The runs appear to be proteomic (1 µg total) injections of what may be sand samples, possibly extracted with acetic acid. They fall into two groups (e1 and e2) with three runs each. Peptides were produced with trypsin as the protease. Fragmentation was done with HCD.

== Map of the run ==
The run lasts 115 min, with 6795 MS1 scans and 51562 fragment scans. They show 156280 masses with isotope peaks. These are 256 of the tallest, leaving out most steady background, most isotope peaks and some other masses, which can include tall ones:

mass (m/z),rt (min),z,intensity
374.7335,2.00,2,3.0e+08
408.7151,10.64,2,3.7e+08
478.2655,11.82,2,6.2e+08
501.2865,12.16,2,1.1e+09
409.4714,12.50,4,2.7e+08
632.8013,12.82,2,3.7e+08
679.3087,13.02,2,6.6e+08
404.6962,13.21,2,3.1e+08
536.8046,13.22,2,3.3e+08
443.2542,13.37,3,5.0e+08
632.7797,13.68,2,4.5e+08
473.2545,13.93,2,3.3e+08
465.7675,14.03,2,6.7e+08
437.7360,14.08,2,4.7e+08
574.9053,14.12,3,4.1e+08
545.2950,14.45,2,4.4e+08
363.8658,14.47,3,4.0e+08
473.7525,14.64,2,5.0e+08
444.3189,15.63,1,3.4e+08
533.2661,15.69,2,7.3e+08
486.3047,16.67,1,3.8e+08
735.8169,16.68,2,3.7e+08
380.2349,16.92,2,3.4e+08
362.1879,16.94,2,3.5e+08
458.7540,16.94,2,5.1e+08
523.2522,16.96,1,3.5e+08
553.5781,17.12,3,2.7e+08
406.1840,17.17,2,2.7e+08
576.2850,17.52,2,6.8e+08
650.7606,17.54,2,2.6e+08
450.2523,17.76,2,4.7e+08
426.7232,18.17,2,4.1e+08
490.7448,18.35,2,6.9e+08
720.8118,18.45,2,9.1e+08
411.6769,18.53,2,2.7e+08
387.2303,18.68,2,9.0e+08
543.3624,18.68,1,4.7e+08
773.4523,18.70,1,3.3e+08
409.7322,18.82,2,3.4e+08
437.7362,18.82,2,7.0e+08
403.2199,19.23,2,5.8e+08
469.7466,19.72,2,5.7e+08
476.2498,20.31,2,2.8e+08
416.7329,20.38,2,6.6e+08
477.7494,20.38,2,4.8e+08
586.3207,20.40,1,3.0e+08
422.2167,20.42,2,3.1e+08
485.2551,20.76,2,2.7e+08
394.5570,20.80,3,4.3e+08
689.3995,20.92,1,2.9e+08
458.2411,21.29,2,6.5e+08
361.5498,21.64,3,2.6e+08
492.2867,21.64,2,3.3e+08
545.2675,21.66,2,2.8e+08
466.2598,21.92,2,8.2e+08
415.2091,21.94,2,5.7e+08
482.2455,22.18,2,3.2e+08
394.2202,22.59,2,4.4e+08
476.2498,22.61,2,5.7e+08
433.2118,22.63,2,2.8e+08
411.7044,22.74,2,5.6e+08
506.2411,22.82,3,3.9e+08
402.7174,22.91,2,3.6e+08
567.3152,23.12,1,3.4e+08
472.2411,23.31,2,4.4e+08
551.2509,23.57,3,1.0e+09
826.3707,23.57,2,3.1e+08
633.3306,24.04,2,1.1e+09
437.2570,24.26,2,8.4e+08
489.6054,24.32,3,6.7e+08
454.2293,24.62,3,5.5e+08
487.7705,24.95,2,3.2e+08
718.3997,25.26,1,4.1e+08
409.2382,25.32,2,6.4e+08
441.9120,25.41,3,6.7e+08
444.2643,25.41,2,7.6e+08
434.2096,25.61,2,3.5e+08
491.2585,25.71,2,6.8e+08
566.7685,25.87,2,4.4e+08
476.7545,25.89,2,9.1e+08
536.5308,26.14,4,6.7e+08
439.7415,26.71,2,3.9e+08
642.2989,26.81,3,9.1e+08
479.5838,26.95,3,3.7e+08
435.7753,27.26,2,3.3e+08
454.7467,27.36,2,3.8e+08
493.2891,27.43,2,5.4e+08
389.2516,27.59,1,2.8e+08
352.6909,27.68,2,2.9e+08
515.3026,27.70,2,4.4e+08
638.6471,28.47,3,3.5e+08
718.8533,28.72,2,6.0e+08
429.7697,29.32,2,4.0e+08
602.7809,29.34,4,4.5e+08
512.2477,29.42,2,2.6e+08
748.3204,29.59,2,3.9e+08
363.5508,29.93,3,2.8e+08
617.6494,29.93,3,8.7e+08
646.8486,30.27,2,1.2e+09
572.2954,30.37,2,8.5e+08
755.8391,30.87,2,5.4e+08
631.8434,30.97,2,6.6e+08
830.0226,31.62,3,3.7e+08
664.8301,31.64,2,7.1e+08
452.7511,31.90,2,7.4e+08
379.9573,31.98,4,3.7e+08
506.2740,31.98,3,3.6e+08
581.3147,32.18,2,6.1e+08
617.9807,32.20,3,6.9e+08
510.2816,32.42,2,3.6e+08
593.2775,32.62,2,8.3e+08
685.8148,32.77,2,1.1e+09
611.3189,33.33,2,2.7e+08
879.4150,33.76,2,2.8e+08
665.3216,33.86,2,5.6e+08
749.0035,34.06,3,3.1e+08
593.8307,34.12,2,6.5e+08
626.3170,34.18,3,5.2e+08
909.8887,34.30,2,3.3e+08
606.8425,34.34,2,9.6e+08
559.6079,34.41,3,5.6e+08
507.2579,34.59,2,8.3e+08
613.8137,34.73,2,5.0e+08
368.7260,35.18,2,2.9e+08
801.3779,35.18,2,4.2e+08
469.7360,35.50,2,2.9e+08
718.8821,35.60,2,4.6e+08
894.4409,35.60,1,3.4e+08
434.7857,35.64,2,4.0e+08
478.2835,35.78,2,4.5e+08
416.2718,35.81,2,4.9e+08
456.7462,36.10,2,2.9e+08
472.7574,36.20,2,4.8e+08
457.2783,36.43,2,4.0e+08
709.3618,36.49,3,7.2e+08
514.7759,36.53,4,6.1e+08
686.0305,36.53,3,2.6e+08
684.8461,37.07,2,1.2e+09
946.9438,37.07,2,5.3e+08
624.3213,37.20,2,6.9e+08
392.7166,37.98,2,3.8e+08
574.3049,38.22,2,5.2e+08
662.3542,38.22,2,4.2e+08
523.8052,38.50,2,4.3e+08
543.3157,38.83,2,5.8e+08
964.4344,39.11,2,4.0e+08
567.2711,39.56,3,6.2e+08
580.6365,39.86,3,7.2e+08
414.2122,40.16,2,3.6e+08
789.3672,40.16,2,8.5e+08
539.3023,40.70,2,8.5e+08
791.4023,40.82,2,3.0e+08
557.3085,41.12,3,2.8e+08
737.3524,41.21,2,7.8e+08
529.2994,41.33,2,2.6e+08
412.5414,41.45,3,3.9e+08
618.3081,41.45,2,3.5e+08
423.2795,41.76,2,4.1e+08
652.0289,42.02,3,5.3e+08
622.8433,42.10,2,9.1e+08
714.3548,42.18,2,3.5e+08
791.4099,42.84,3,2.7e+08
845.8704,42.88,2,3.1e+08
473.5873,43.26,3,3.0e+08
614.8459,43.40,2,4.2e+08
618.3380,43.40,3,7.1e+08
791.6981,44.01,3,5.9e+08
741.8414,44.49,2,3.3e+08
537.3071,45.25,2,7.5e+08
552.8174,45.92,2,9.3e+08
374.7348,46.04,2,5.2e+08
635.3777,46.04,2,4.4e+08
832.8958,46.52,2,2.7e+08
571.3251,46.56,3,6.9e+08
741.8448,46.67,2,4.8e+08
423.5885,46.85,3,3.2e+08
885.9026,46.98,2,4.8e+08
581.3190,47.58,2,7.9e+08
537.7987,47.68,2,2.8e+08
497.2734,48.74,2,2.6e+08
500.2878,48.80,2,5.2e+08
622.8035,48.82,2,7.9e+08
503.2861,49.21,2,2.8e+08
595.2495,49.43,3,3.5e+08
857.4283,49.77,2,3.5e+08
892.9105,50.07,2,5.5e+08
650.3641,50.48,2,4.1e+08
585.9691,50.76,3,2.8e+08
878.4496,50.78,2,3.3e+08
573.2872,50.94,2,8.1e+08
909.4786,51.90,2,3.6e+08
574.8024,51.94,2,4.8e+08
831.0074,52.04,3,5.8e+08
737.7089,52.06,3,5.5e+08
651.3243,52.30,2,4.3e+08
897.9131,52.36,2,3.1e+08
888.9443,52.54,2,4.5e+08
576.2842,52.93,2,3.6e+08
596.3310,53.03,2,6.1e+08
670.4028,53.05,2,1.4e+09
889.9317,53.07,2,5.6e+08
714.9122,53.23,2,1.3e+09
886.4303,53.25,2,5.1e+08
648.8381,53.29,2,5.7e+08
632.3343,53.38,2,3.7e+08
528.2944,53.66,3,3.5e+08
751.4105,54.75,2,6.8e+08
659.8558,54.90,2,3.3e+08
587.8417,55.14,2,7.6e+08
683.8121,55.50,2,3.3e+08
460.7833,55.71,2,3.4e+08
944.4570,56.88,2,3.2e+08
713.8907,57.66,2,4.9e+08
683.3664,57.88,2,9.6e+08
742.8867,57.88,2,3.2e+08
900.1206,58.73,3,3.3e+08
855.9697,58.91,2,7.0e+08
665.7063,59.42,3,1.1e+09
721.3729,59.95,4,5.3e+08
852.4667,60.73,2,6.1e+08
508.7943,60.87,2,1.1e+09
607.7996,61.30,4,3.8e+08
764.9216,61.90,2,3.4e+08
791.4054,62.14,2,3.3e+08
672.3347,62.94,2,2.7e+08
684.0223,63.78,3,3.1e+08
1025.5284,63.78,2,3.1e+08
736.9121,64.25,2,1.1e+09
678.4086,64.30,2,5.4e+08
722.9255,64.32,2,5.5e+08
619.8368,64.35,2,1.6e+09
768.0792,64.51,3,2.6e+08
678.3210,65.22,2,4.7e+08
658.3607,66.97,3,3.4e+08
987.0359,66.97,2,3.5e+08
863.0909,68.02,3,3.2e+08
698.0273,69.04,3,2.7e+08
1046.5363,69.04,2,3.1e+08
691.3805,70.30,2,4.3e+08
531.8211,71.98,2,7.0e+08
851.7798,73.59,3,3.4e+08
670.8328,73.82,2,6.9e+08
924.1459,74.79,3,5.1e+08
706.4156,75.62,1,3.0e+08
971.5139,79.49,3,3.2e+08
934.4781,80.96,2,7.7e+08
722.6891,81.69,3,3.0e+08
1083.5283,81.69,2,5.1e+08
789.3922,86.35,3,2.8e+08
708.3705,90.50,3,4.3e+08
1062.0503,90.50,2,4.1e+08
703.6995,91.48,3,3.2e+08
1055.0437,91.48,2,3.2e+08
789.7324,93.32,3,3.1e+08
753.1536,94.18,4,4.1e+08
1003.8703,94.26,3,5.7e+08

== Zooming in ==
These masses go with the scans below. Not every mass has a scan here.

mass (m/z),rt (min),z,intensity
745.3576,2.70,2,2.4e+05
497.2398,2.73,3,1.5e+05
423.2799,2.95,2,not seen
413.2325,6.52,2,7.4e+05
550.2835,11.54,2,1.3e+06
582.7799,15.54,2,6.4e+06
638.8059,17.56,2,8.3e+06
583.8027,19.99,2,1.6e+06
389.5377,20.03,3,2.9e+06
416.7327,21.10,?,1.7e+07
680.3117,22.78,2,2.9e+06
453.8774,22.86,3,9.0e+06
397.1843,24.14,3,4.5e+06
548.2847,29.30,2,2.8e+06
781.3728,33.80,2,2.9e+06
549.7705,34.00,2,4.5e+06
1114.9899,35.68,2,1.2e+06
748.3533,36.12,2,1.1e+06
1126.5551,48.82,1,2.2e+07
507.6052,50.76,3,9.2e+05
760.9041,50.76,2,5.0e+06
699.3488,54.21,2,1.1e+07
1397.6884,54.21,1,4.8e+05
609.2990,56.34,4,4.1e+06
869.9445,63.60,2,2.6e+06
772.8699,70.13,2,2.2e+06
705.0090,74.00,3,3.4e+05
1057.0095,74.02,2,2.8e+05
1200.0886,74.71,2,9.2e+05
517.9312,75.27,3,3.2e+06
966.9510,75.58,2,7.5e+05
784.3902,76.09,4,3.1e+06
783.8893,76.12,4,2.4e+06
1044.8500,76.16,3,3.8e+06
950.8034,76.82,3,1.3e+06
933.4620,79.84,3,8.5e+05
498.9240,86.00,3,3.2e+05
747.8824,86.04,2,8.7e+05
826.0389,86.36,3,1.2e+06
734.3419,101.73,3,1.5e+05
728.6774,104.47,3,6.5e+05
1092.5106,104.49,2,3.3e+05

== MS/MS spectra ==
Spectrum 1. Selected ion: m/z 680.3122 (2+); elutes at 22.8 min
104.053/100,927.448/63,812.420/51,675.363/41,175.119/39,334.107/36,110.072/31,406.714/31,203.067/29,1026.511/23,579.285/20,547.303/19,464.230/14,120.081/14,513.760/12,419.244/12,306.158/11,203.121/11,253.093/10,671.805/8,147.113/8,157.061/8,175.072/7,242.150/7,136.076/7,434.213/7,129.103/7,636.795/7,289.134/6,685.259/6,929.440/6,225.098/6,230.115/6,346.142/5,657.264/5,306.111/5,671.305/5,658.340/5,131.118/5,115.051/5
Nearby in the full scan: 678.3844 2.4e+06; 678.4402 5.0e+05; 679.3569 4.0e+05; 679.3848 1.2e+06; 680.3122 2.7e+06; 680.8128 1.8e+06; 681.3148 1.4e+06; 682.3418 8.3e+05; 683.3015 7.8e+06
Likeliest peptide: SDMVDHQQLMR 0.99
Peak annotations: 104.05 = immonium M; 110.07 = immonium H; 175.07 = a2; 175.12 = y1; 203.07 = b2; 225.10 = internal-DH-CO; 242.15 = internal-QL; 253.09 = internal-DH; 289.13 = y2-NH3; 306.11 = a3; 306.16 = y2; 334.11 = b3; 346.14 = internal-DMV; 406.71 = y6(2+); 419.24 = y3; 464.23 = y7(2+); 513.76 = y8(2+); 547.30 = y4; 579.29 = y9(2+); 636.80 = y10(2+); 657.26 = a6; 658.34 = y5-NH3; 671.31 = p-H2O(2+); 671.81 = p-H2O(2+) isotope; 675.36 = y5; 685.26 = b6; 812.42 = y6; 927.45 = y7; 1026.51 = y8

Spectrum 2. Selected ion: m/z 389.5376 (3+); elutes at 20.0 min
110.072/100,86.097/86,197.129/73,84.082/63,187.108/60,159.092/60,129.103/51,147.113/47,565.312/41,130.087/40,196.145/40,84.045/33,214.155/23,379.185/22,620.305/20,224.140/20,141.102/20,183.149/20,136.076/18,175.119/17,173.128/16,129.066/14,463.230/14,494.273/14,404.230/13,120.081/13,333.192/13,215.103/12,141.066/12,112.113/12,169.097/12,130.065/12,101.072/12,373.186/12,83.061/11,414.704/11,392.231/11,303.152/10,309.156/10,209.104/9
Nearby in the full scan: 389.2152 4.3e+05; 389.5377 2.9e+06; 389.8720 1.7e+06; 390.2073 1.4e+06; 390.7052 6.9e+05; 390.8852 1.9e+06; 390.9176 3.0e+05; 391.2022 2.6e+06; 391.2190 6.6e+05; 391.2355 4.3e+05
Likeliest peptide: QLPAHTDAWK 0.99
Peak annotations: 84.05 = immonium Q-NH3; 84.08 = immonium K-NH3; 86.10 = immonium L/I; 101.07 = a1; 110.07 = immonium H; 129.10 = y1-H2O; 130.09 = y1-NH3; 141.10 = internal-PA-CO; 147.11 = y1; 159.09 = immonium W; 169.10 = internal-PA; 209.10 = internal-AH; 214.16 = a2; 224.14 = b2-H2O; 309.16 = y8(3+); 333.19 = y2; 373.19 = b7-H2O(2+); 379.19 = y6(2+); 392.23 = b4-H2O; 404.23 = y3; 414.70 = y7(2+); 463.23 = y8(2+); 620.31 = y5

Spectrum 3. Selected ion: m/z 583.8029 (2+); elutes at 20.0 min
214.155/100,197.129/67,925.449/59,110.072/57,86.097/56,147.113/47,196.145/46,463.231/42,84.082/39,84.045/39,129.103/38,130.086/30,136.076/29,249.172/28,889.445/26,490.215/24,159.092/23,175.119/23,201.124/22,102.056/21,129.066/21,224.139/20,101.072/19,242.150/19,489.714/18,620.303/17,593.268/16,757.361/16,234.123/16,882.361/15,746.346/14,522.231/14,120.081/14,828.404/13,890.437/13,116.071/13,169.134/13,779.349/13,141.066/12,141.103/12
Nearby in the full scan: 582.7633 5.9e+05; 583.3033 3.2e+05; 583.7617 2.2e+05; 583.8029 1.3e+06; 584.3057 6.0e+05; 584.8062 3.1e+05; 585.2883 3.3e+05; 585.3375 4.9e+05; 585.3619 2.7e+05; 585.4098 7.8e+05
Same neutral mass as scan 2, in a different charge state and at about the same time. Shared peaks include scan 2's y1, y5 and y8(2+).
Likeliest peptide: QLPAHTDAWK 0.99
Peak annotations: 84.05 = immonium Q-NH3; 84.08 = immonium K-NH3; 86.10 = immonium L/I; 101.07 = a1; 110.07 = immonium H; 129.10 = y1-H2O; 130.09 = y1-NH3; 147.11 = y1; 159.09 = immonium W; 214.16 = a2; 224.14 = b2-H2O; 242.15 = b2; 463.23 = y8(2+); 522.23 = internal-PAHTD; 593.27 = internal-PAHTDA; 620.30 = y5; 746.35 = b7-NH3; 757.36 = y6; 828.40 = y7; 925.45 = y8

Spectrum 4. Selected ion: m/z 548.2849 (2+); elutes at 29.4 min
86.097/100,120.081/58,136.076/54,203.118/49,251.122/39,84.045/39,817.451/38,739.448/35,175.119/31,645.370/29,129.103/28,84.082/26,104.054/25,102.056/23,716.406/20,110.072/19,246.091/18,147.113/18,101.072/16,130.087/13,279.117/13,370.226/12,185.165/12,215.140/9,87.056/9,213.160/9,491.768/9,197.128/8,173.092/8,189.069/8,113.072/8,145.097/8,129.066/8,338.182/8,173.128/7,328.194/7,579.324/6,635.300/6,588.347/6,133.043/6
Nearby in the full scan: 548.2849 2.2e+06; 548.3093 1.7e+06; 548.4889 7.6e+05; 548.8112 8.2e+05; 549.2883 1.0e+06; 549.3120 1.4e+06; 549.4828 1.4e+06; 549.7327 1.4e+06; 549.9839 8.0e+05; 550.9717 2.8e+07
Likeliest peptide: FMTAGSGGIVR 0.99
Peak annotations: 86.10 = immonium L/I; 101.07 = internal-AG-CO; 104.05 = immonium M; 120.08 = immonium F; 129.07 = internal-AG; 145.10 = internal-TA-CO; 173.09 = internal-TA; 175.12 = y1; 185.17 = internal-IV-CO; 213.16 = internal-IV; 251.12 = a2; 279.12 = b2; 588.35 = y6; 645.37 = y7; 716.41 = y8; 817.45 = y9

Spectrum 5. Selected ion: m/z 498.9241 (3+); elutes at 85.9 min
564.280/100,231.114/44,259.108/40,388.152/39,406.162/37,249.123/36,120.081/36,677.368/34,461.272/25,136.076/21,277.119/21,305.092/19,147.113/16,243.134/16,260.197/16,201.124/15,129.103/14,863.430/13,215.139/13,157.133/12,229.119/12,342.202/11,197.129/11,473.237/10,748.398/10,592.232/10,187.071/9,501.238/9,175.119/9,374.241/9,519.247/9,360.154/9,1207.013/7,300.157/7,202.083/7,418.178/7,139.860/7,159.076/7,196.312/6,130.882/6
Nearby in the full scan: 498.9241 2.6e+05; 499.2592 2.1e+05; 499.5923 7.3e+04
Likeliest peptide: EFEIIDALCSNLK 0.99
Peak annotations: 120.08 = immonium F; 129.10 = y1-H2O; 147.11 = y1; 159.08 = internal-DA-CO; 187.07 = internal-DA; 201.12 = internal-ID-CO; 202.08 = internal-SN; 215.14 = internal-EI-CO; 229.12 = internal-ID; 243.13 = internal-EI; 249.12 = a2; 259.11 = b2-H2O; 260.20 = y2; 277.12 = b2; 300.16 = internal-IDA; 305.09 = internal-CSN; 342.20 = internal-IID; 374.24 = y3; 388.15 = b3-H2O; 406.16 = b3; 418.18 = internal-LCSN; 461.27 = y4; 501.24 = b4-H2O; 519.25 = b4; 564.28 = y5; 677.37 = y6; 748.40 = y7; 863.43 = y8

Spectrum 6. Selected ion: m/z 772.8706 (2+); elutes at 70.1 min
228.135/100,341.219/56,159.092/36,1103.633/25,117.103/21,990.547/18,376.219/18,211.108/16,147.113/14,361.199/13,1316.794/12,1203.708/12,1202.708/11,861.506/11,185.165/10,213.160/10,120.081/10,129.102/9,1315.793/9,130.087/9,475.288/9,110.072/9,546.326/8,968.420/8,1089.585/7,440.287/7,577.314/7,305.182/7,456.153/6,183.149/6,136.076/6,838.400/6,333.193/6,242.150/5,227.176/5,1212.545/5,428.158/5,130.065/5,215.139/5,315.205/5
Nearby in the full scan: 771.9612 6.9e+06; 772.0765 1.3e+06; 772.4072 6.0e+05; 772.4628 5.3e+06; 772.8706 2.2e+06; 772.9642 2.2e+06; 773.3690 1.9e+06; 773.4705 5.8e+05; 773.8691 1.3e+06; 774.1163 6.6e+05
Likeliest peptide: DN[Ammonia-loss]GWDQLRPFWK 0.35; another sequence or form 0.65
Peak annotations: 120.08 = immonium F; 129.10 = y1-H2O; 130.09 = y1-NH3; 147.11 = y1; 159.09 = immonium W; 333.19 = y2; 428.16 = a4; 456.15 = b4; 577.31 = y4; 968.42 = b8; 1089.59 = y8; 1212.55 = b10

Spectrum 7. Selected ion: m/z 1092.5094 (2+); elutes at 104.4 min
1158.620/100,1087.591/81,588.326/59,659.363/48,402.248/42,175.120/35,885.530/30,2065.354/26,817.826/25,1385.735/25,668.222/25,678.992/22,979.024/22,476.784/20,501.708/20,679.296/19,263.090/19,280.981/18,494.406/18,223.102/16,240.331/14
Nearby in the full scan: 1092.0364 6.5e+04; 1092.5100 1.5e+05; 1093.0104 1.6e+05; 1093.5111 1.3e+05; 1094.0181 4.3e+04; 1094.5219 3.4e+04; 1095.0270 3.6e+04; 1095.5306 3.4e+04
Likeliest peptide: MMEDYENLASDLLAWINR 0.99
Peak annotations: 175.12 = y1; 263.09 = b2; 402.25 = y3; 588.33 = y4; 659.36 = y5; 885.53 = y7; 1087.59 = y9; 1158.62 = y10; 1385.74 = y12

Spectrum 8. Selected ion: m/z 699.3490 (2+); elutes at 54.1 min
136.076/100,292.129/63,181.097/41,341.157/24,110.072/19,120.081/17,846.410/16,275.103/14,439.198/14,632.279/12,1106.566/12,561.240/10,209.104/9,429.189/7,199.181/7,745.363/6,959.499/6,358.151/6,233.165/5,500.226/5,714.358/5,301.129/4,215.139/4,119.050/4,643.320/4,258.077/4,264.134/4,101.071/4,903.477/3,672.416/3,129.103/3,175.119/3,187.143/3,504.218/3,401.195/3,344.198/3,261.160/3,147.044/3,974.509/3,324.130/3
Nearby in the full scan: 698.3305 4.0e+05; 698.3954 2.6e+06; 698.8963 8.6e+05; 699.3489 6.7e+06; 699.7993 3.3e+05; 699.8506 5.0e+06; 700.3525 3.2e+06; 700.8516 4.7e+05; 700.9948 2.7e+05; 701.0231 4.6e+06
Likeliest peptide: YQFITLAGYHAN 0.99
Peak annotations: 101.07 = immonium Q; 110.07 = immonium H; 120.08 = immonium F; 136.08 = immonium Y; 187.14 = internal-IT-CO; 209.10 = internal-HA; 215.14 = internal-IT; 233.17 = internal-FI-CO; 261.16 = internal-FI; 264.13 = a2; 275.10 = b2-NH3; 292.13 = b2; 301.13 = internal-YH; 324.13 = y3-NH3; 341.16 = y3; 358.15 = internal-GYH; 429.19 = internal-AGYH; 439.20 = b3; 504.22 = y4; 561.24 = y5; 632.28 = y6; 745.36 = y7; 846.41 = y8; 959.50 = y9; 1106.57 = y10

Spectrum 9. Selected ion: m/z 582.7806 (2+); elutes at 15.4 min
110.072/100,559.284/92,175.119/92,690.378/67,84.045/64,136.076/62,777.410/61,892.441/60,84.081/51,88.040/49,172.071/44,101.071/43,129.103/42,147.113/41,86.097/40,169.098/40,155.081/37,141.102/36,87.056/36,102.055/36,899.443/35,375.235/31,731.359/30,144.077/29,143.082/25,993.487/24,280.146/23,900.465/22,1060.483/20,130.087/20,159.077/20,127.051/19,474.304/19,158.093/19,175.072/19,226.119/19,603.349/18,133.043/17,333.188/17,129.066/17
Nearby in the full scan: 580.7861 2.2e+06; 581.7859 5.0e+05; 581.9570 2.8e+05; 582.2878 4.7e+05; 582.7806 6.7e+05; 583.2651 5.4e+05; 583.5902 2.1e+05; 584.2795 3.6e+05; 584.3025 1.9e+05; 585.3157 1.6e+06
Likeliest peptide: NGTDSSEVSIR 0.99
Peak annotations: 84.05 = immonium E-H2O; 86.10 = immonium L/I; 87.06 = a1; 88.04 = immonium D; 102.06 = immonium E; 144.08 = a2; 158.09 = y1-NH3; 172.07 = b2; 175.12 = y1; 375.24 = y3; 474.30 = y4; 603.35 = y5; 690.38 = y6; 777.41 = y7; 892.44 = y8; 993.49 = y9

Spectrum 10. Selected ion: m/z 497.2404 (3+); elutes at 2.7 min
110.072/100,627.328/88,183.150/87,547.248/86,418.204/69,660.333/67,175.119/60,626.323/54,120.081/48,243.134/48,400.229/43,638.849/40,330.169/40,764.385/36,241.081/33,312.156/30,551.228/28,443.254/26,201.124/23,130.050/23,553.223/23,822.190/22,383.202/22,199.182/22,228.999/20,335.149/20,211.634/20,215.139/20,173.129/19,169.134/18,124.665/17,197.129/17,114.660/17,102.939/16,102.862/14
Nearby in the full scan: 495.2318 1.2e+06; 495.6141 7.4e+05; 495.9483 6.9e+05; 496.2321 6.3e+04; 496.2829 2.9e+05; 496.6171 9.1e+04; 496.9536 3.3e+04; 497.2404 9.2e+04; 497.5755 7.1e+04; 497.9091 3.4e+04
Likeliest peptide: ISELEEELENER 0.99
Peak annotations: 173.13 = a2; 175.12 = y1; 201.12 = b2; 312.16 = b3-H2O; 330.17 = b3; 418.20 = y3; 443.25 = b4; 547.25 = y4; 660.33 = y5

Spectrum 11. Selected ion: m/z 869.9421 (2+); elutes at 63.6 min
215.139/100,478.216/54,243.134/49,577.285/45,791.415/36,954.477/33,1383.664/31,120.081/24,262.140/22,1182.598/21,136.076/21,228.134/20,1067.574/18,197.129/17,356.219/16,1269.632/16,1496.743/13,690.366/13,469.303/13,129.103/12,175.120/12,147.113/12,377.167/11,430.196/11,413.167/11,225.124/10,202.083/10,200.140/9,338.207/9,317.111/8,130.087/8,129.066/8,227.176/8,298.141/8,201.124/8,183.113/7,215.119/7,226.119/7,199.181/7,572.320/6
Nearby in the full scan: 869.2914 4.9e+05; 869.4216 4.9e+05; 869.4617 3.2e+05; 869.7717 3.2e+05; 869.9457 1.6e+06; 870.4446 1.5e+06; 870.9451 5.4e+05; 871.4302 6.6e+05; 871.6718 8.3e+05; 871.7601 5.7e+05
Likeliest peptide: EILNSDLYTIVTDDK 0.99
Peak annotations: 129.10 = y1-H2O; 130.09 = y1-NH3; 136.08 = immonium Y; 147.11 = y1; 183.11 = internal-VT-H2O; 199.18 = internal-IL-CO; 200.14 = internal-LN-CO; 201.12 = internal-VT; 202.08 = internal-NS; 215.14 = a2; 225.12 = b2-H2O; 227.18 = internal-IL; 228.13 = internal-LN; 243.13 = b2; 262.14 = y2; 317.11 = internal-NSD; 338.21 = b3-H2O; 356.22 = b3; 377.17 = y3; 430.20 = internal-LNSD; 478.22 = y4; 577.29 = y5; 690.37 = y6; 791.42 = y7; 954.48 = y8; 1067.57 = y9; 1182.60 = y10; 1269.63 = y11; 1383.66 = y12; 1496.74 = y13

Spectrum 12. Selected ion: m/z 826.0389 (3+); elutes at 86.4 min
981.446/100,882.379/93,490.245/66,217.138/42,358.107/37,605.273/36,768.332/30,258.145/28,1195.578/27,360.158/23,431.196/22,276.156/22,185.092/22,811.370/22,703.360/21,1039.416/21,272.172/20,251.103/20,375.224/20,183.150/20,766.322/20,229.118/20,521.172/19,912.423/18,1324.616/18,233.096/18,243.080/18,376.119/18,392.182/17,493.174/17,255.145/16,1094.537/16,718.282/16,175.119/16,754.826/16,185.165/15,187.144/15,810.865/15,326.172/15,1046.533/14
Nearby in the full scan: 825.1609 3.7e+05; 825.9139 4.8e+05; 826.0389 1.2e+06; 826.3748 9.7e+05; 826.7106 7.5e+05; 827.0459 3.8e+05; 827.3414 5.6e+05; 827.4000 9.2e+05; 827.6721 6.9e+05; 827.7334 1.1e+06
Likeliest peptide: MIDAMGFGTDIETIVNYDSMPR 0.90
Peak annotations: 175.12 = y1; 217.14 = a2; 229.12 = internal-ID; 255.15 = y2-NH3; 272.17 = y2; 360.16 = b3; 431.20 = b4; 490.25 = y4; 605.27 = y5; 766.32 = b7; 768.33 = y6; 882.38 = y7; 981.45 = y8; 1039.42 = b10; 1094.54 = y9; 1195.58 = y10; 1324.62 = y11

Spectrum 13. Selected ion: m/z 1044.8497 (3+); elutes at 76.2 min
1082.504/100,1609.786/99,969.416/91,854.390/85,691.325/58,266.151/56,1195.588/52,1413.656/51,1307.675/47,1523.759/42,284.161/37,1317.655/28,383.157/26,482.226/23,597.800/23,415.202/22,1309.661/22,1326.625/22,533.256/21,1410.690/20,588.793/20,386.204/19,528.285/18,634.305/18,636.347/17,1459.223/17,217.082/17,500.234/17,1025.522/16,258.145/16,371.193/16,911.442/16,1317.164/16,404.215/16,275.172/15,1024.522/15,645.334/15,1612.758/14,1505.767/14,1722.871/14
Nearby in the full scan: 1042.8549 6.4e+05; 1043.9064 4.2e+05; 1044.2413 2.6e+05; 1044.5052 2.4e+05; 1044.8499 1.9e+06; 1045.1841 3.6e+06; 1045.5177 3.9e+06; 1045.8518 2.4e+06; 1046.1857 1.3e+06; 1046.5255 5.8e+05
Likeliest peptide: TDPSVSAMVGIHNTLPVSMIIDYGTEEQK 0.99
Peak annotations: 217.08 = b2; 258.15 = y2-NH3; 266.15 = internal-PSV-H2O; 275.17 = y2; 284.16 = internal-PSV; 371.19 = internal-PSVS; 383.16 = b4-H2O; 386.20 = y3-H2O; 404.22 = y3; 415.20 = internal-PVSM; 482.23 = b5-H2O; 500.23 = b5; 528.29 = internal-PVSMI; 533.26 = y4; 634.31 = y5; 691.33 = y6; 854.39 = y7; 969.42 = y8; 1082.50 = y9; 1195.59 = b12; 1317.16 = y24(2+); 1317.66 = y24(2+) isotope; 1326.63 = y11; 1410.69 = b14; 1413.66 = y12; 1523.76 = b15; 1609.79 = y14; 1722.87 = y15

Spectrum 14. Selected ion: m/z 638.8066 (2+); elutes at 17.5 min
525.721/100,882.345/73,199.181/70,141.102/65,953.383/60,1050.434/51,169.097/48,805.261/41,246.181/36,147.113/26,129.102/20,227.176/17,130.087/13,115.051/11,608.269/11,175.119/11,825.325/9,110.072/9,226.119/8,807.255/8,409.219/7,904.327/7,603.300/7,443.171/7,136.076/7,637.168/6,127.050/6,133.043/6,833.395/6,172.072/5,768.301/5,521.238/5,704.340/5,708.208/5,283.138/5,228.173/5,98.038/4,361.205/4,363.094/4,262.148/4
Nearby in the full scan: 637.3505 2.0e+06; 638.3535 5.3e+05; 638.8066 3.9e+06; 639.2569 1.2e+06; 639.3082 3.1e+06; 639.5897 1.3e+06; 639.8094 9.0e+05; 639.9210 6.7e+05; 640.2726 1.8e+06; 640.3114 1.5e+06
Likeliest peptide: IIPAGGC[Carbamidomethyl]SC[Carbamidomethyl]DVK 0.99
Peak annotations: 115.05 = internal-GG; 129.10 = y1-H2O; 130.09 = y1-NH3; 133.04 = immonium C(cam); 141.10 = internal-PA-CO; 147.11 = y1; 169.10 = internal-PA; 199.18 = a2; 226.12 = internal-PAG; 227.18 = b2; 228.17 = y2-H2O; 246.18 = y2; 283.14 = internal-PAGG; 361.21 = y3; 363.09 = internal-SC[Carbamidomethyl]D; 443.17 = internal-PAGGC[Carbamidomethyl]; 521.24 = y4; 525.72 = y10(2+); 608.27 = y5; 768.30 = y6; 825.33 = y7; 882.35 = y8; 953.38 = y9; 1050.43 = y10

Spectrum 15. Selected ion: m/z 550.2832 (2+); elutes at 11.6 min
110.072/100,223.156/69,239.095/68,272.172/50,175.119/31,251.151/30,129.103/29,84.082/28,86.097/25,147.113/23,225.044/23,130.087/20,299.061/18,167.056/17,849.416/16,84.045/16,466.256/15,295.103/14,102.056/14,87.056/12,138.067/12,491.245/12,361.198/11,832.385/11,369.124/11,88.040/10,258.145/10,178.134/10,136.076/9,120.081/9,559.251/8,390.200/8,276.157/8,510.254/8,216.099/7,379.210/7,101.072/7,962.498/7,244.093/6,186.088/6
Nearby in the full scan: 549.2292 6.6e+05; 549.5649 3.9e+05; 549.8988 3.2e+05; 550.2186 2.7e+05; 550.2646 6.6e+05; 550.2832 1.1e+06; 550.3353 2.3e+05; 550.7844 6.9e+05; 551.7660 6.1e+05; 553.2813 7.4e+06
Likeliest peptide: HIQMVTNEK 0.99
Peak annotations: 84.05 = immonium E-H2O; 84.08 = immonium K-NH3; 86.10 = immonium L/I; 87.06 = immonium N; 101.07 = immonium Q; 102.06 = immonium E; 110.07 = immonium H; 129.10 = y1-H2O; 130.09 = y1-NH3; 147.11 = y1; 216.10 = internal-TN; 223.16 = a2; 244.09 = internal-NE; 251.15 = b2; 258.15 = y2-H2O; 276.16 = y2; 361.20 = b3-H2O; 379.21 = b3; 390.20 = y3; 491.25 = y4; 510.25 = b4; 832.39 = y7-NH3; 849.42 = y7; 962.50 = y8

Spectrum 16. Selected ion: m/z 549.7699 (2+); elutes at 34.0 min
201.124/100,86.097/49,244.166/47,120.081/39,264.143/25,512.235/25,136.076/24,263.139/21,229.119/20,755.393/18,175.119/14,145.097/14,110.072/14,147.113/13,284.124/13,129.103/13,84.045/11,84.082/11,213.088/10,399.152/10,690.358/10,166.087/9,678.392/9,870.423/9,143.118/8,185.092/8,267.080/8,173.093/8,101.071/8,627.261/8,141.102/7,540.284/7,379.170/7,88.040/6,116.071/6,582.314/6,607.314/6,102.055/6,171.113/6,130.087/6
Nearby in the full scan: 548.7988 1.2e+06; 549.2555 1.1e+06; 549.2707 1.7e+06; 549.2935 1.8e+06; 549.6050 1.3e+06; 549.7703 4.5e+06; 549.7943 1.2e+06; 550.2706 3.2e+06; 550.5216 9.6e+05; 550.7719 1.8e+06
Likeliest peptide: DIDPADIDPK 0.99
Peak annotations: 84.08 = immonium K-NH3; 86.10 = immonium L/I; 88.04 = a1; 129.10 = y1-H2O; 130.09 = y1-NH3; 147.11 = y1; 185.09 = internal-DP-CO; 201.12 = a2; 213.09 = internal-DP; 229.12 = b2; 244.17 = y2; 284.12 = internal-DPA; 399.15 = internal-DPAD; 512.24 = b5; 627.26 = b6; 755.39 = y7; 870.42 = y8

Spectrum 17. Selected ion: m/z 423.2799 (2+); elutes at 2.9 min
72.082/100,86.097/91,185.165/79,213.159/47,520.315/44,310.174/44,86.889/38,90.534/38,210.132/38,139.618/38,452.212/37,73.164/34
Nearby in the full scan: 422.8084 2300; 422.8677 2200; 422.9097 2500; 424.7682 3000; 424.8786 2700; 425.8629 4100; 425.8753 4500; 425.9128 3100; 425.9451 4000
Likeliest peptide: VLLPIYK 0.85; another sequence or form 0.15
Peak annotations: 72.08 = immonium V; 86.10 = immonium L/I; 185.17 = a2; 213.16 = b2; 310.17 = y2; 520.32 = y4

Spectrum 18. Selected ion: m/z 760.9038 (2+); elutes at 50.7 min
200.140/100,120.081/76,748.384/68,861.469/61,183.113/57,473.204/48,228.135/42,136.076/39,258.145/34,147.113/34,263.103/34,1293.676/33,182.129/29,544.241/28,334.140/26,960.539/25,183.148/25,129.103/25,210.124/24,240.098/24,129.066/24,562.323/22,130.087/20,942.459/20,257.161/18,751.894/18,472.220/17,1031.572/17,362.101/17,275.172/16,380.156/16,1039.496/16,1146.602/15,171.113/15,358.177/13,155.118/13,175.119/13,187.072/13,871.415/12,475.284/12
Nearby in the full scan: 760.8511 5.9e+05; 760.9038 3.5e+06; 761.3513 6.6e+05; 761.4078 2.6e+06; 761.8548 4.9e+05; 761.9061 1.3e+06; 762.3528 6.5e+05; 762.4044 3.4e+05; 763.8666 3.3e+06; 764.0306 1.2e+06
Likeliest peptide: QVFDAVLGESSLQK 0.99
Peak annotations: 120.08 = immonium F; 129.10 = y1-H2O; 130.09 = y1-NH3; 147.11 = y1; 171.11 = internal-AV; 187.07 = internal-DA; 200.14 = a2; 210.12 = b2-H2O; 228.14 = b2; 257.16 = y2-H2O; 258.15 = y2-NH3; 263.10 = internal-FD; 275.17 = y2; 334.14 = internal-FDA; 358.18 = b3-NH3; 472.22 = b4-H2O; 473.20 = b4-NH3; 475.28 = y4; 544.24 = b5-NH3; 562.32 = y5; 748.38 = y7; 751.89 = p-H2O(2+); 861.47 = y8; 942.46 = b9-NH3; 960.54 = y9; 1031.57 = y10; 1146.60 = y11; 1293.68 = y12

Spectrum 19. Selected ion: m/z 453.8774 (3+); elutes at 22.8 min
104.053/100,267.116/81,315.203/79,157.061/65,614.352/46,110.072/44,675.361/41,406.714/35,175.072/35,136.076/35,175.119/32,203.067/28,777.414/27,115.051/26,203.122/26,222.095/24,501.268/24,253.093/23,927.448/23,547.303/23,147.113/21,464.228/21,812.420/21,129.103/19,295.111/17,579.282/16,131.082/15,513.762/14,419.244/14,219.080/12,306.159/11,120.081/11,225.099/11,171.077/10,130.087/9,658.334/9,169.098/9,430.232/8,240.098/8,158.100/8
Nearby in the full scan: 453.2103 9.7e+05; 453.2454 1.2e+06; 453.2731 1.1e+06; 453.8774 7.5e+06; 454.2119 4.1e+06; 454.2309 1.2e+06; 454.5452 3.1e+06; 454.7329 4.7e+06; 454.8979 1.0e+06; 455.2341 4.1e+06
Same neutral mass as scan 1, in a different charge state and at about the same time. Shared peaks include that scan's y4, y5, y6, y6(2+), y7, y7(2+), y8(2+) and y9(2+).
Likeliest peptide: SDMVDHQQLMR 0.99
Peak annotations: 104.05 = immonium M; 110.07 = immonium H; 175.07 = a2; 175.12 = y1; 203.07 = b2; 225.10 = internal-DH-CO; 253.09 = internal-DH; 306.16 = y2; 406.71 = y6(2+); 419.24 = y3; 464.23 = y7(2+); 513.76 = y8(2+); 547.30 = y4; 579.28 = y9(2+); 658.33 = y5-NH3; 675.36 = y5; 812.42 = y6; 927.45 = y7

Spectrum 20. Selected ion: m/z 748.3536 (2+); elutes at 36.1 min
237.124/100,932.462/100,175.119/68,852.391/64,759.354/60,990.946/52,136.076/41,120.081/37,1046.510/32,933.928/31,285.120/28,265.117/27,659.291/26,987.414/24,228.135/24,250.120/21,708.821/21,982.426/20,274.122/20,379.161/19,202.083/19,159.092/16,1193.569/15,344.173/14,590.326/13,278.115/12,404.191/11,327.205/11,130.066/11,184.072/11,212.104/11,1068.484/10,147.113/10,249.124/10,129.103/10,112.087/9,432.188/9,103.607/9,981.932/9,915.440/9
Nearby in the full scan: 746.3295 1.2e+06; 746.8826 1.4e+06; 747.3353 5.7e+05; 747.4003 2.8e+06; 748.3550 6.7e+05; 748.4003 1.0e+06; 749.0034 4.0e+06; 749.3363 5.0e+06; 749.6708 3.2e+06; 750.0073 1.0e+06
Likeliest peptide: NSTFNPNMSLTNR 0.99
Peak annotations: 112.09 = immonium R-NH3; 120.08 = immonium F; 175.12 = y1; 184.07 = b2-H2O; 202.08 = b2; 285.12 = b3-H2O; 432.19 = b4-H2O; 590.33 = y5; 915.44 = y8-NH3; 932.46 = y8; 1046.51 = y9; 1193.57 = y10

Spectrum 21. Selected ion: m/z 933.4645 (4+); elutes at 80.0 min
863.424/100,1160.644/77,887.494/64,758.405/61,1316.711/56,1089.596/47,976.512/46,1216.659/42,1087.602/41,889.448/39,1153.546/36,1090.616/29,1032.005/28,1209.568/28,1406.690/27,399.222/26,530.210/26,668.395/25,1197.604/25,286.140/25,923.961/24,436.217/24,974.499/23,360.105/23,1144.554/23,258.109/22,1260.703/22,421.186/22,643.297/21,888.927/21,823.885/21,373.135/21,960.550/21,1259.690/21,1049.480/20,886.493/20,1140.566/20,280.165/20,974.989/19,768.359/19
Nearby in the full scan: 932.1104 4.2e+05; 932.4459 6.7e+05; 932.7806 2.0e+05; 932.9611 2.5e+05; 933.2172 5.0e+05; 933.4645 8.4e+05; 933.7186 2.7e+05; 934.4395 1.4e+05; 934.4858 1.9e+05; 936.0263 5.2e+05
Likeliest peptide: VALDLGVVADEDLIDEDGLLQEEDFEKPTGDQLK via the M+2 peak 0.90
Peak annotations: 286.14 = internal-DLG; 360.11 = internal-DED; 399.22 = b4; 668.40 = b7; 758.41 = y7; 768.36 = y13(2+); 823.89 = y14-NH3(2+); 886.49 = y8; 887.49 = y8 isotope; 888.93 = y15(2+); 1144.55 = y20-H2O(2+); 1153.55 = y20(2+); 1197.60 = b12; 1406.69 = y12

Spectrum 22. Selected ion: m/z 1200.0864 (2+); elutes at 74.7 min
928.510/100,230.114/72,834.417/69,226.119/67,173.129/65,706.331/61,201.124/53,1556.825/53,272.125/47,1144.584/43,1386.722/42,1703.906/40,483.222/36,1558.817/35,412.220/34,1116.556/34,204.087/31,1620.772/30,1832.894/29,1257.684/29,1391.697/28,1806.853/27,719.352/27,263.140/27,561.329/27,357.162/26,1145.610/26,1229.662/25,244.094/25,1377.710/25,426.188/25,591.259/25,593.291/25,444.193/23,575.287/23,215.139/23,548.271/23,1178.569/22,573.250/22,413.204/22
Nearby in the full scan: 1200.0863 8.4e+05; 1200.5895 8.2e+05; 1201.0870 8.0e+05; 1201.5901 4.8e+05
Likeliest peptide: TVTQYWNESLTELKPQMSFP 0.90
Peak annotations: 173.13 = a2; 201.12 = b2; 263.14 = y2; 357.16 = internal-PQM; 412.22 = b4-H2O; 413.20 = b4-NH3; 444.19 = internal-PQMS; 575.29 = b5-H2O; 591.26 = y5-H2O; 593.29 = b5; 706.33 = y6; 834.42 = y7; 1377.71 = y12; 1620.77 = y14; 1806.85 = y15

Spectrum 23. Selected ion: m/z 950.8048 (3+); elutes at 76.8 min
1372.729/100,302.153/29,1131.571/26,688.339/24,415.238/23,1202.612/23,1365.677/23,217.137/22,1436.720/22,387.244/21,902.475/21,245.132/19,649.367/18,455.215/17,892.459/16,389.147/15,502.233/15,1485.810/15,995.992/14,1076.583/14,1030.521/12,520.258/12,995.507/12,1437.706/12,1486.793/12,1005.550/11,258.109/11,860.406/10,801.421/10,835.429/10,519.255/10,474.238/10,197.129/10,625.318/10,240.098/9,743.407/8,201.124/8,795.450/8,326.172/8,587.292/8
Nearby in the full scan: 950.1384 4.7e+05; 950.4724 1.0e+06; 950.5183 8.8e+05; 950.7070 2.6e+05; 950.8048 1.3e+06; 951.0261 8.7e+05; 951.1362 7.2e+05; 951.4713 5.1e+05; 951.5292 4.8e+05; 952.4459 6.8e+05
Likeliest peptide: IMEQLNMPVEEVAYATQTITSSTHR via the M+1 peak 0.99
Peak annotations: 217.14 = a2; 245.13 = b2; 326.17 = internal-PVE; 389.15 = internal-MEQ; 455.22 = internal-PVEE; 474.24 = a4; 502.23 = b4; 587.29 = y5; 625.32 = internal-PVEEVA; 688.34 = y6; 801.42 = y7; 860.41 = b7; 902.48 = y8; 995.51 = y18(2+); 1030.52 = y9; 1131.57 = y10; 1202.61 = y11; 1365.68 = y12; 1436.72 = y13

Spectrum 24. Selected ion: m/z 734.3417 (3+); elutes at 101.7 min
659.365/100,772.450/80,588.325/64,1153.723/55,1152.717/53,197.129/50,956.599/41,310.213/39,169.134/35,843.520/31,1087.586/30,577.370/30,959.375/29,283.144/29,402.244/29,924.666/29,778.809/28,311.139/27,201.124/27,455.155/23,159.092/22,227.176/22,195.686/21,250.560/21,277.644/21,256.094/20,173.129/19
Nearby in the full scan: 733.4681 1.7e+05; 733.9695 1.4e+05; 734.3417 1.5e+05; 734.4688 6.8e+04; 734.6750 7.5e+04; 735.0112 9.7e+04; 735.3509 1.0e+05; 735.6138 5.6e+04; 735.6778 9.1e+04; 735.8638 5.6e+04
Likeliest peptide: MM[Oxidation]EDYENLASDLLAWINR via the M+1 peak 0.60; M[Oxidation]MEDYENLASDLLAWINR via the M+1 peak 0.30
Same sequence; the site is what is uncertain.
Peak annotations under the best match: 159.09 = immonium W; 402.24 = y3; 588.33 = y4; 659.37 = y5; 772.45 = y6; 1087.59 = y9

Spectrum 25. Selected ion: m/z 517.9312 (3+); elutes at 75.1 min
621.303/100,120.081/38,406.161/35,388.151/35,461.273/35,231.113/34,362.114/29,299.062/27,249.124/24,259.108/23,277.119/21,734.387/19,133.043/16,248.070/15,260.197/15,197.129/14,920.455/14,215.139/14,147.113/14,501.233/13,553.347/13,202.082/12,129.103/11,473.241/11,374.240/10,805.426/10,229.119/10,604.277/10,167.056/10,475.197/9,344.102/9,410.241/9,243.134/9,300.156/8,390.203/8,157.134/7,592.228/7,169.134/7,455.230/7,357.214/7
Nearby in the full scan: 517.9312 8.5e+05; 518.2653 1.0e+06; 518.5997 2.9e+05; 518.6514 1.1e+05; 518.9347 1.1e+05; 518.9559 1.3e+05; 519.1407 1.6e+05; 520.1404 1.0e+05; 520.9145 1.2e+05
Compared with scan 5, the neutral mass is about 57.02 Da heavier. Recurring here: scan 5's b2, b3, y1, y2, y3 and y4. Moved by the same mass: that scan's y5 to 621.30, y6 to 734.39, y7 to 805.43, y8 to 920.46.
Likeliest peptide: EFEIIDALC[Carbamidomethyl]SNLK 0.99
Peak annotations: 120.08 = immonium F; 129.10 = y1-H2O; 133.04 = immonium C(cam); 147.11 = y1; 202.08 = internal-SN; 215.14 = internal-EI-CO; 229.12 = internal-ID; 243.13 = internal-EI; 248.07 = internal-C[Carbamidomethyl]S; 249.12 = a2; 259.11 = b2-H2O; 260.20 = y2; 277.12 = b2; 300.16 = internal-IDA; 344.10 = internal-C[Carbamidomethyl]SN-H2O; 357.21 = y3-NH3; 362.11 = internal-C[Carbamidomethyl]SN; 374.24 = y3; 388.15 = b3-H2O; 390.20 = internal-FEI; 406.16 = b3; 461.27 = y4; 475.20 = internal-LC[Carbamidomethyl]SN; 501.23 = b4-H2O; 604.28 = y5-NH3; 621.30 = y5; 734.39 = y6; 805.43 = y7; 920.46 = y8

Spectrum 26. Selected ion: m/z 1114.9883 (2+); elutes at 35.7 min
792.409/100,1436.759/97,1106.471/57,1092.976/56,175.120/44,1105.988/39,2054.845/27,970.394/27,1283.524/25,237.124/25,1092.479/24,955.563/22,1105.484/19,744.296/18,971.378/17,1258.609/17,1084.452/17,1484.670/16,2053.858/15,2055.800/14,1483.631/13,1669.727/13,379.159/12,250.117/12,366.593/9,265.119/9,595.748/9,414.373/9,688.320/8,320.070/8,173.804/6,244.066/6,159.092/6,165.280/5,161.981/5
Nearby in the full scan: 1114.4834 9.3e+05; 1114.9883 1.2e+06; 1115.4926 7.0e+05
Likeliest peptide: unidentified

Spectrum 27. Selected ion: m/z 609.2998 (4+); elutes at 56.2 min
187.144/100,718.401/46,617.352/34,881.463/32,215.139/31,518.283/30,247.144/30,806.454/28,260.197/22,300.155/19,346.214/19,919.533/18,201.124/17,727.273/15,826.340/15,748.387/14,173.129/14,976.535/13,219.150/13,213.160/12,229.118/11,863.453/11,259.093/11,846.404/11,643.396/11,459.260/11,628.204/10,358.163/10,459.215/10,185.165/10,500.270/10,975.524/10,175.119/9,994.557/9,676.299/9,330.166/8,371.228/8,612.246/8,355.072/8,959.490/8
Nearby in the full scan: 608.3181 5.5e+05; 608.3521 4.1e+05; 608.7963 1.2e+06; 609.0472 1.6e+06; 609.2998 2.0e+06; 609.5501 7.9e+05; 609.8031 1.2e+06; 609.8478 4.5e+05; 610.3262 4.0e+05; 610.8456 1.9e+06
Likeliest peptide: MDEHDVVLPNEFDHAQIVIGR 0.90
Peak annotations: 175.12 = y1; 628.20 = b5; 727.27 = b6; 748.39 = y13(2+); 826.34 = b7

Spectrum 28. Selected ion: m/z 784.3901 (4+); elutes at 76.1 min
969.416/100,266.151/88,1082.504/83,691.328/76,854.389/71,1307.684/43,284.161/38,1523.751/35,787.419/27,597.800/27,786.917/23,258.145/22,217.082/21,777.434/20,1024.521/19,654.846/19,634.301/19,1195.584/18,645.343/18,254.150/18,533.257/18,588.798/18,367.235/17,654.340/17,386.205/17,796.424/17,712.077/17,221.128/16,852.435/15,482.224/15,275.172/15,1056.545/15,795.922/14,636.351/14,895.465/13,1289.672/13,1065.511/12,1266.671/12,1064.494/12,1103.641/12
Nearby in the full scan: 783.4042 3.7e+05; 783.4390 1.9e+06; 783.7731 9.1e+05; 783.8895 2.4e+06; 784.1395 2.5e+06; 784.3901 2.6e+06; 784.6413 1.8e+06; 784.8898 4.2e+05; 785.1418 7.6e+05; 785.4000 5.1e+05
Likeliest peptide: TDPSVSAMVGIHNTLPVSMIIDYGTEEQK via the M+2 peak 0.90
Peak annotations: 217.08 = b2; 258.15 = y2-NH3; 266.15 = internal-PSV-H2O; 275.17 = y2; 284.16 = internal-PSV; 386.21 = y3-H2O; 482.22 = b5-H2O; 533.26 = y4; 634.30 = y5; 691.33 = y6; 854.39 = y7; 969.42 = y8; 1064.49 = y9-H2O; 1082.50 = y9; 1195.58 = b12; 1523.75 = b15

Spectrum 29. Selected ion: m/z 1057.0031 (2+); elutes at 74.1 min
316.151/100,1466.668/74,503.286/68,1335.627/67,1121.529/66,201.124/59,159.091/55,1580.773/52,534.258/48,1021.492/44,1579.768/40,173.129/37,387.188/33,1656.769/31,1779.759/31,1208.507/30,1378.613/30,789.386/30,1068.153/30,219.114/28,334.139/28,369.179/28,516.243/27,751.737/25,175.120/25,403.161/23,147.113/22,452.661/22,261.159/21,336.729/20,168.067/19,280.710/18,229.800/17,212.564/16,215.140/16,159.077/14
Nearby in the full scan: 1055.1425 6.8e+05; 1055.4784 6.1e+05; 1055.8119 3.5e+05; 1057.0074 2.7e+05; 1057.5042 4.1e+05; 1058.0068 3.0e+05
Likeliest peptide: SLDAFLMDVTSDESVGEVAK 0.90
Peak annotations: 147.11 = y1; 173.13 = a2; 201.12 = b2; 219.11 = internal-AF; 261.16 = internal-FL; 316.15 = b3; 334.14 = internal-DAF; 369.18 = b4-H2O; 387.19 = b4; 503.29 = y5; 516.24 = b5-H2O; 534.26 = b5; 1121.53 = y11; 1335.63 = y13; 1466.67 = y14; 1579.77 = y15; 1580.77 = y15 isotope

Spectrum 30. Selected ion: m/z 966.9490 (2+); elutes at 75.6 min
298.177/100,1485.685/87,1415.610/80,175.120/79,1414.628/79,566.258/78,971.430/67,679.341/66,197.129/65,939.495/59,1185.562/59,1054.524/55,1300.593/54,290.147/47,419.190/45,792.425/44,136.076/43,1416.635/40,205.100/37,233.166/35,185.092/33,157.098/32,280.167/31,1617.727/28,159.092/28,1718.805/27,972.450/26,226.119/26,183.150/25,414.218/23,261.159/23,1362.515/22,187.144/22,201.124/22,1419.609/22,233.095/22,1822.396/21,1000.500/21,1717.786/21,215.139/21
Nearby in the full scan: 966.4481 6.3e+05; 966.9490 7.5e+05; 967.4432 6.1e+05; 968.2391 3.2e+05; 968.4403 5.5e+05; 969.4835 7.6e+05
Likeliest peptide: LTTMANDMDFIIFEDR via the M+1 peak 0.99
Peak annotations: 175.12 = y1; 187.14 = a2; 197.13 = b2-H2O; 205.10 = internal-TM-CO; 215.14 = b2; 233.10 = internal-TM; 233.17 = internal-FI-CO; 261.16 = internal-FI; 290.15 = y2; 298.18 = b3-H2O; 419.19 = y3; 566.26 = y4; 679.34 = y5; 792.43 = y6; 939.50 = y7; 1054.52 = y8; 1185.56 = y9; 1300.59 = y10; 1414.63 = y11; 1485.69 = y12

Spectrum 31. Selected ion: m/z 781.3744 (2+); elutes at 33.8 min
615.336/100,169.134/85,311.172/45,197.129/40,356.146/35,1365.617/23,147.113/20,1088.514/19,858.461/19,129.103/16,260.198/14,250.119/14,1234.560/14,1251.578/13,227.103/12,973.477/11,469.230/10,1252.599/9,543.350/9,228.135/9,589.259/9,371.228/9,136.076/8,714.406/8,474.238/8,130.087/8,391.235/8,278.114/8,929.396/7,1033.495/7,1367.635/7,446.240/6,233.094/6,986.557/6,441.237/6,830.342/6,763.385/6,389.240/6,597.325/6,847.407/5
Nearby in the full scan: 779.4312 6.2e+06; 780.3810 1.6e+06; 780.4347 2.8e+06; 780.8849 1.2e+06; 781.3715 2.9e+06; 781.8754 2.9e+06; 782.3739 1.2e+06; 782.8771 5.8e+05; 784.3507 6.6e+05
Likeliest peptide: PVNYDDGSVPEEIK 0.99
Peak annotations: 129.10 = y1-H2O; 130.09 = y1-NH3; 136.08 = immonium Y; 147.11 = y1; 169.13 = a2; 197.13 = b2; 227.10 = internal-PE; 250.12 = internal-NY-CO; 260.20 = y2; 278.11 = internal-NY; 311.17 = b3; 356.15 = internal-PEE; 371.23 = y3-H2O; 389.24 = y3; 446.24 = a4; 469.23 = internal-PEEI; 474.24 = b4; 589.26 = b5; 597.33 = y5-H2O; 615.34 = y5; 714.41 = y6; 858.46 = y8; 929.40 = b9-H2O; 973.48 = y9; 1088.51 = y10; 1234.56 = y11-NH3; 1251.58 = y11; 1365.62 = y12

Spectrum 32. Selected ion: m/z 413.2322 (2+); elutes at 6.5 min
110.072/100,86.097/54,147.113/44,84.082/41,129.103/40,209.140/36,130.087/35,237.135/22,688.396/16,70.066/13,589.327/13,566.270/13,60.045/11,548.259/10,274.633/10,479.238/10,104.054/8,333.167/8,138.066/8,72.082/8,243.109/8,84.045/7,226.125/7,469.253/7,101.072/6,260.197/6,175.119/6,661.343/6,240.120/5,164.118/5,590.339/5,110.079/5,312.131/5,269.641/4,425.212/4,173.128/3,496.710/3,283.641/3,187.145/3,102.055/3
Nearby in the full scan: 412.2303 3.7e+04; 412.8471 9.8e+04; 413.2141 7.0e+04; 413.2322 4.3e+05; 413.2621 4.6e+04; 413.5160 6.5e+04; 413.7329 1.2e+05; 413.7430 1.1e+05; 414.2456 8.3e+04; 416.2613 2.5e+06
Likeliest peptide: HVNQSLK 0.99
Peak annotations: 60.05 = immonium S; 72.08 = immonium V; 84.05 = immonium Q-NH3; 84.08 = immonium K-NH3; 86.10 = immonium L/I; 101.07 = immonium Q; 110.07 = immonium H; 129.10 = y1-H2O; 130.09 = y1-NH3; 147.11 = y1; 209.14 = a2; 237.14 = b2; 240.12 = b4(2+); 243.11 = internal-NQ; 260.20 = y2; 274.63 = b5-H2O(2+); 283.64 = b5(2+); 333.17 = b3-H2O; 479.24 = b4; 548.26 = b5-H2O; 566.27 = b5; 589.33 = y5; 661.34 = b6-H2O; 688.40 = y6

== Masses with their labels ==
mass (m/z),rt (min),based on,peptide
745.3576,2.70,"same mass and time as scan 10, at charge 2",ISELEEELENER
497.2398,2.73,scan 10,ISELEEELENER
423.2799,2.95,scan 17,VLLPIYK
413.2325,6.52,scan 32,HVNQSLK
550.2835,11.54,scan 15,HIQMVTNEK
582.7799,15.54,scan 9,NGTDSSEVSIR
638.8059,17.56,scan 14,IIPAGGC[Carbamidomethyl]SC[Carbamidomethyl]DVK
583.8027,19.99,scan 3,QLPAHTDAWK
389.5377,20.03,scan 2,QLPAHTDAWK
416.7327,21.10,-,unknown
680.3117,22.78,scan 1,SDMVDHQQLMR
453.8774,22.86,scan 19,SDMVDHQQLMR
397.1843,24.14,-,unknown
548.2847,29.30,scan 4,FMTAGSGGIVR
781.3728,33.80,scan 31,PVNYDDGSVPEEIK
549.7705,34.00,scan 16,DIDPADIDPK
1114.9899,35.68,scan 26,unknown
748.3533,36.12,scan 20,NSTFNPNMSLTNR
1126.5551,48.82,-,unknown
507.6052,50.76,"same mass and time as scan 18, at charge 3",QVFDAVLGESSLQK
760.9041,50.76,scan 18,QVFDAVLGESSLQK
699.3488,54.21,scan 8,YQFITLAGYHAN
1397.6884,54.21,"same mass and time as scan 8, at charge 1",YQFITLAGYHAN
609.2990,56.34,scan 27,MDEHDVVLPNEFDHAQIVIGR
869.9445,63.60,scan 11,EILNSDLYTIVTDDK
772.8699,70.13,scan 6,DN[Ammonia-loss]GWDQLRPFWK (only a guess)
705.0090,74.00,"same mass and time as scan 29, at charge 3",SLDAFLMDVTSDESVGEVAK
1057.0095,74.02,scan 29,SLDAFLMDVTSDESVGEVAK
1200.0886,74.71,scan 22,TVTQYWNESLTELKPQMSFP
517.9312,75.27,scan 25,EFEIIDALC[Carbamidomethyl]SNLK
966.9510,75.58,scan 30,LTTMANDMDFIIFEDR via the M+1 peak
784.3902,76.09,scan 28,TDPSVSAMVGIHNTLPVSMIIDYGTEEQK via the M+2 peak
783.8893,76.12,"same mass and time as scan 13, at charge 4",TDPSVSAMVGIHNTLPVSMIIDYGTEEQK
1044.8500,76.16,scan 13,TDPSVSAMVGIHNTLPVSMIIDYGTEEQK
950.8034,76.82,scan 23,IMEQLNMPVEEVAYATQTITSSTHR via the M+1 peak
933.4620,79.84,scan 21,VALDLGVVADEDLIDEDGLLQEEDFEKPTGDQLK via the M+2 peak
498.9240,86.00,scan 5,EFEIIDALCSNLK
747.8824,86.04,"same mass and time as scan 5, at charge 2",EFEIIDALCSNLK
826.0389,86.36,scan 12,MIDAMGFGTDIETIVNYDSMPR
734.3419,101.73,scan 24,MM[Oxidation]EDYENLASDLLAWINR via the M+1 peak (site uncertain)
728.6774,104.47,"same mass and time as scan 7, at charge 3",MMEDYENLASDLLAWINR
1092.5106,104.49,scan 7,MMEDYENLASDLLAWINR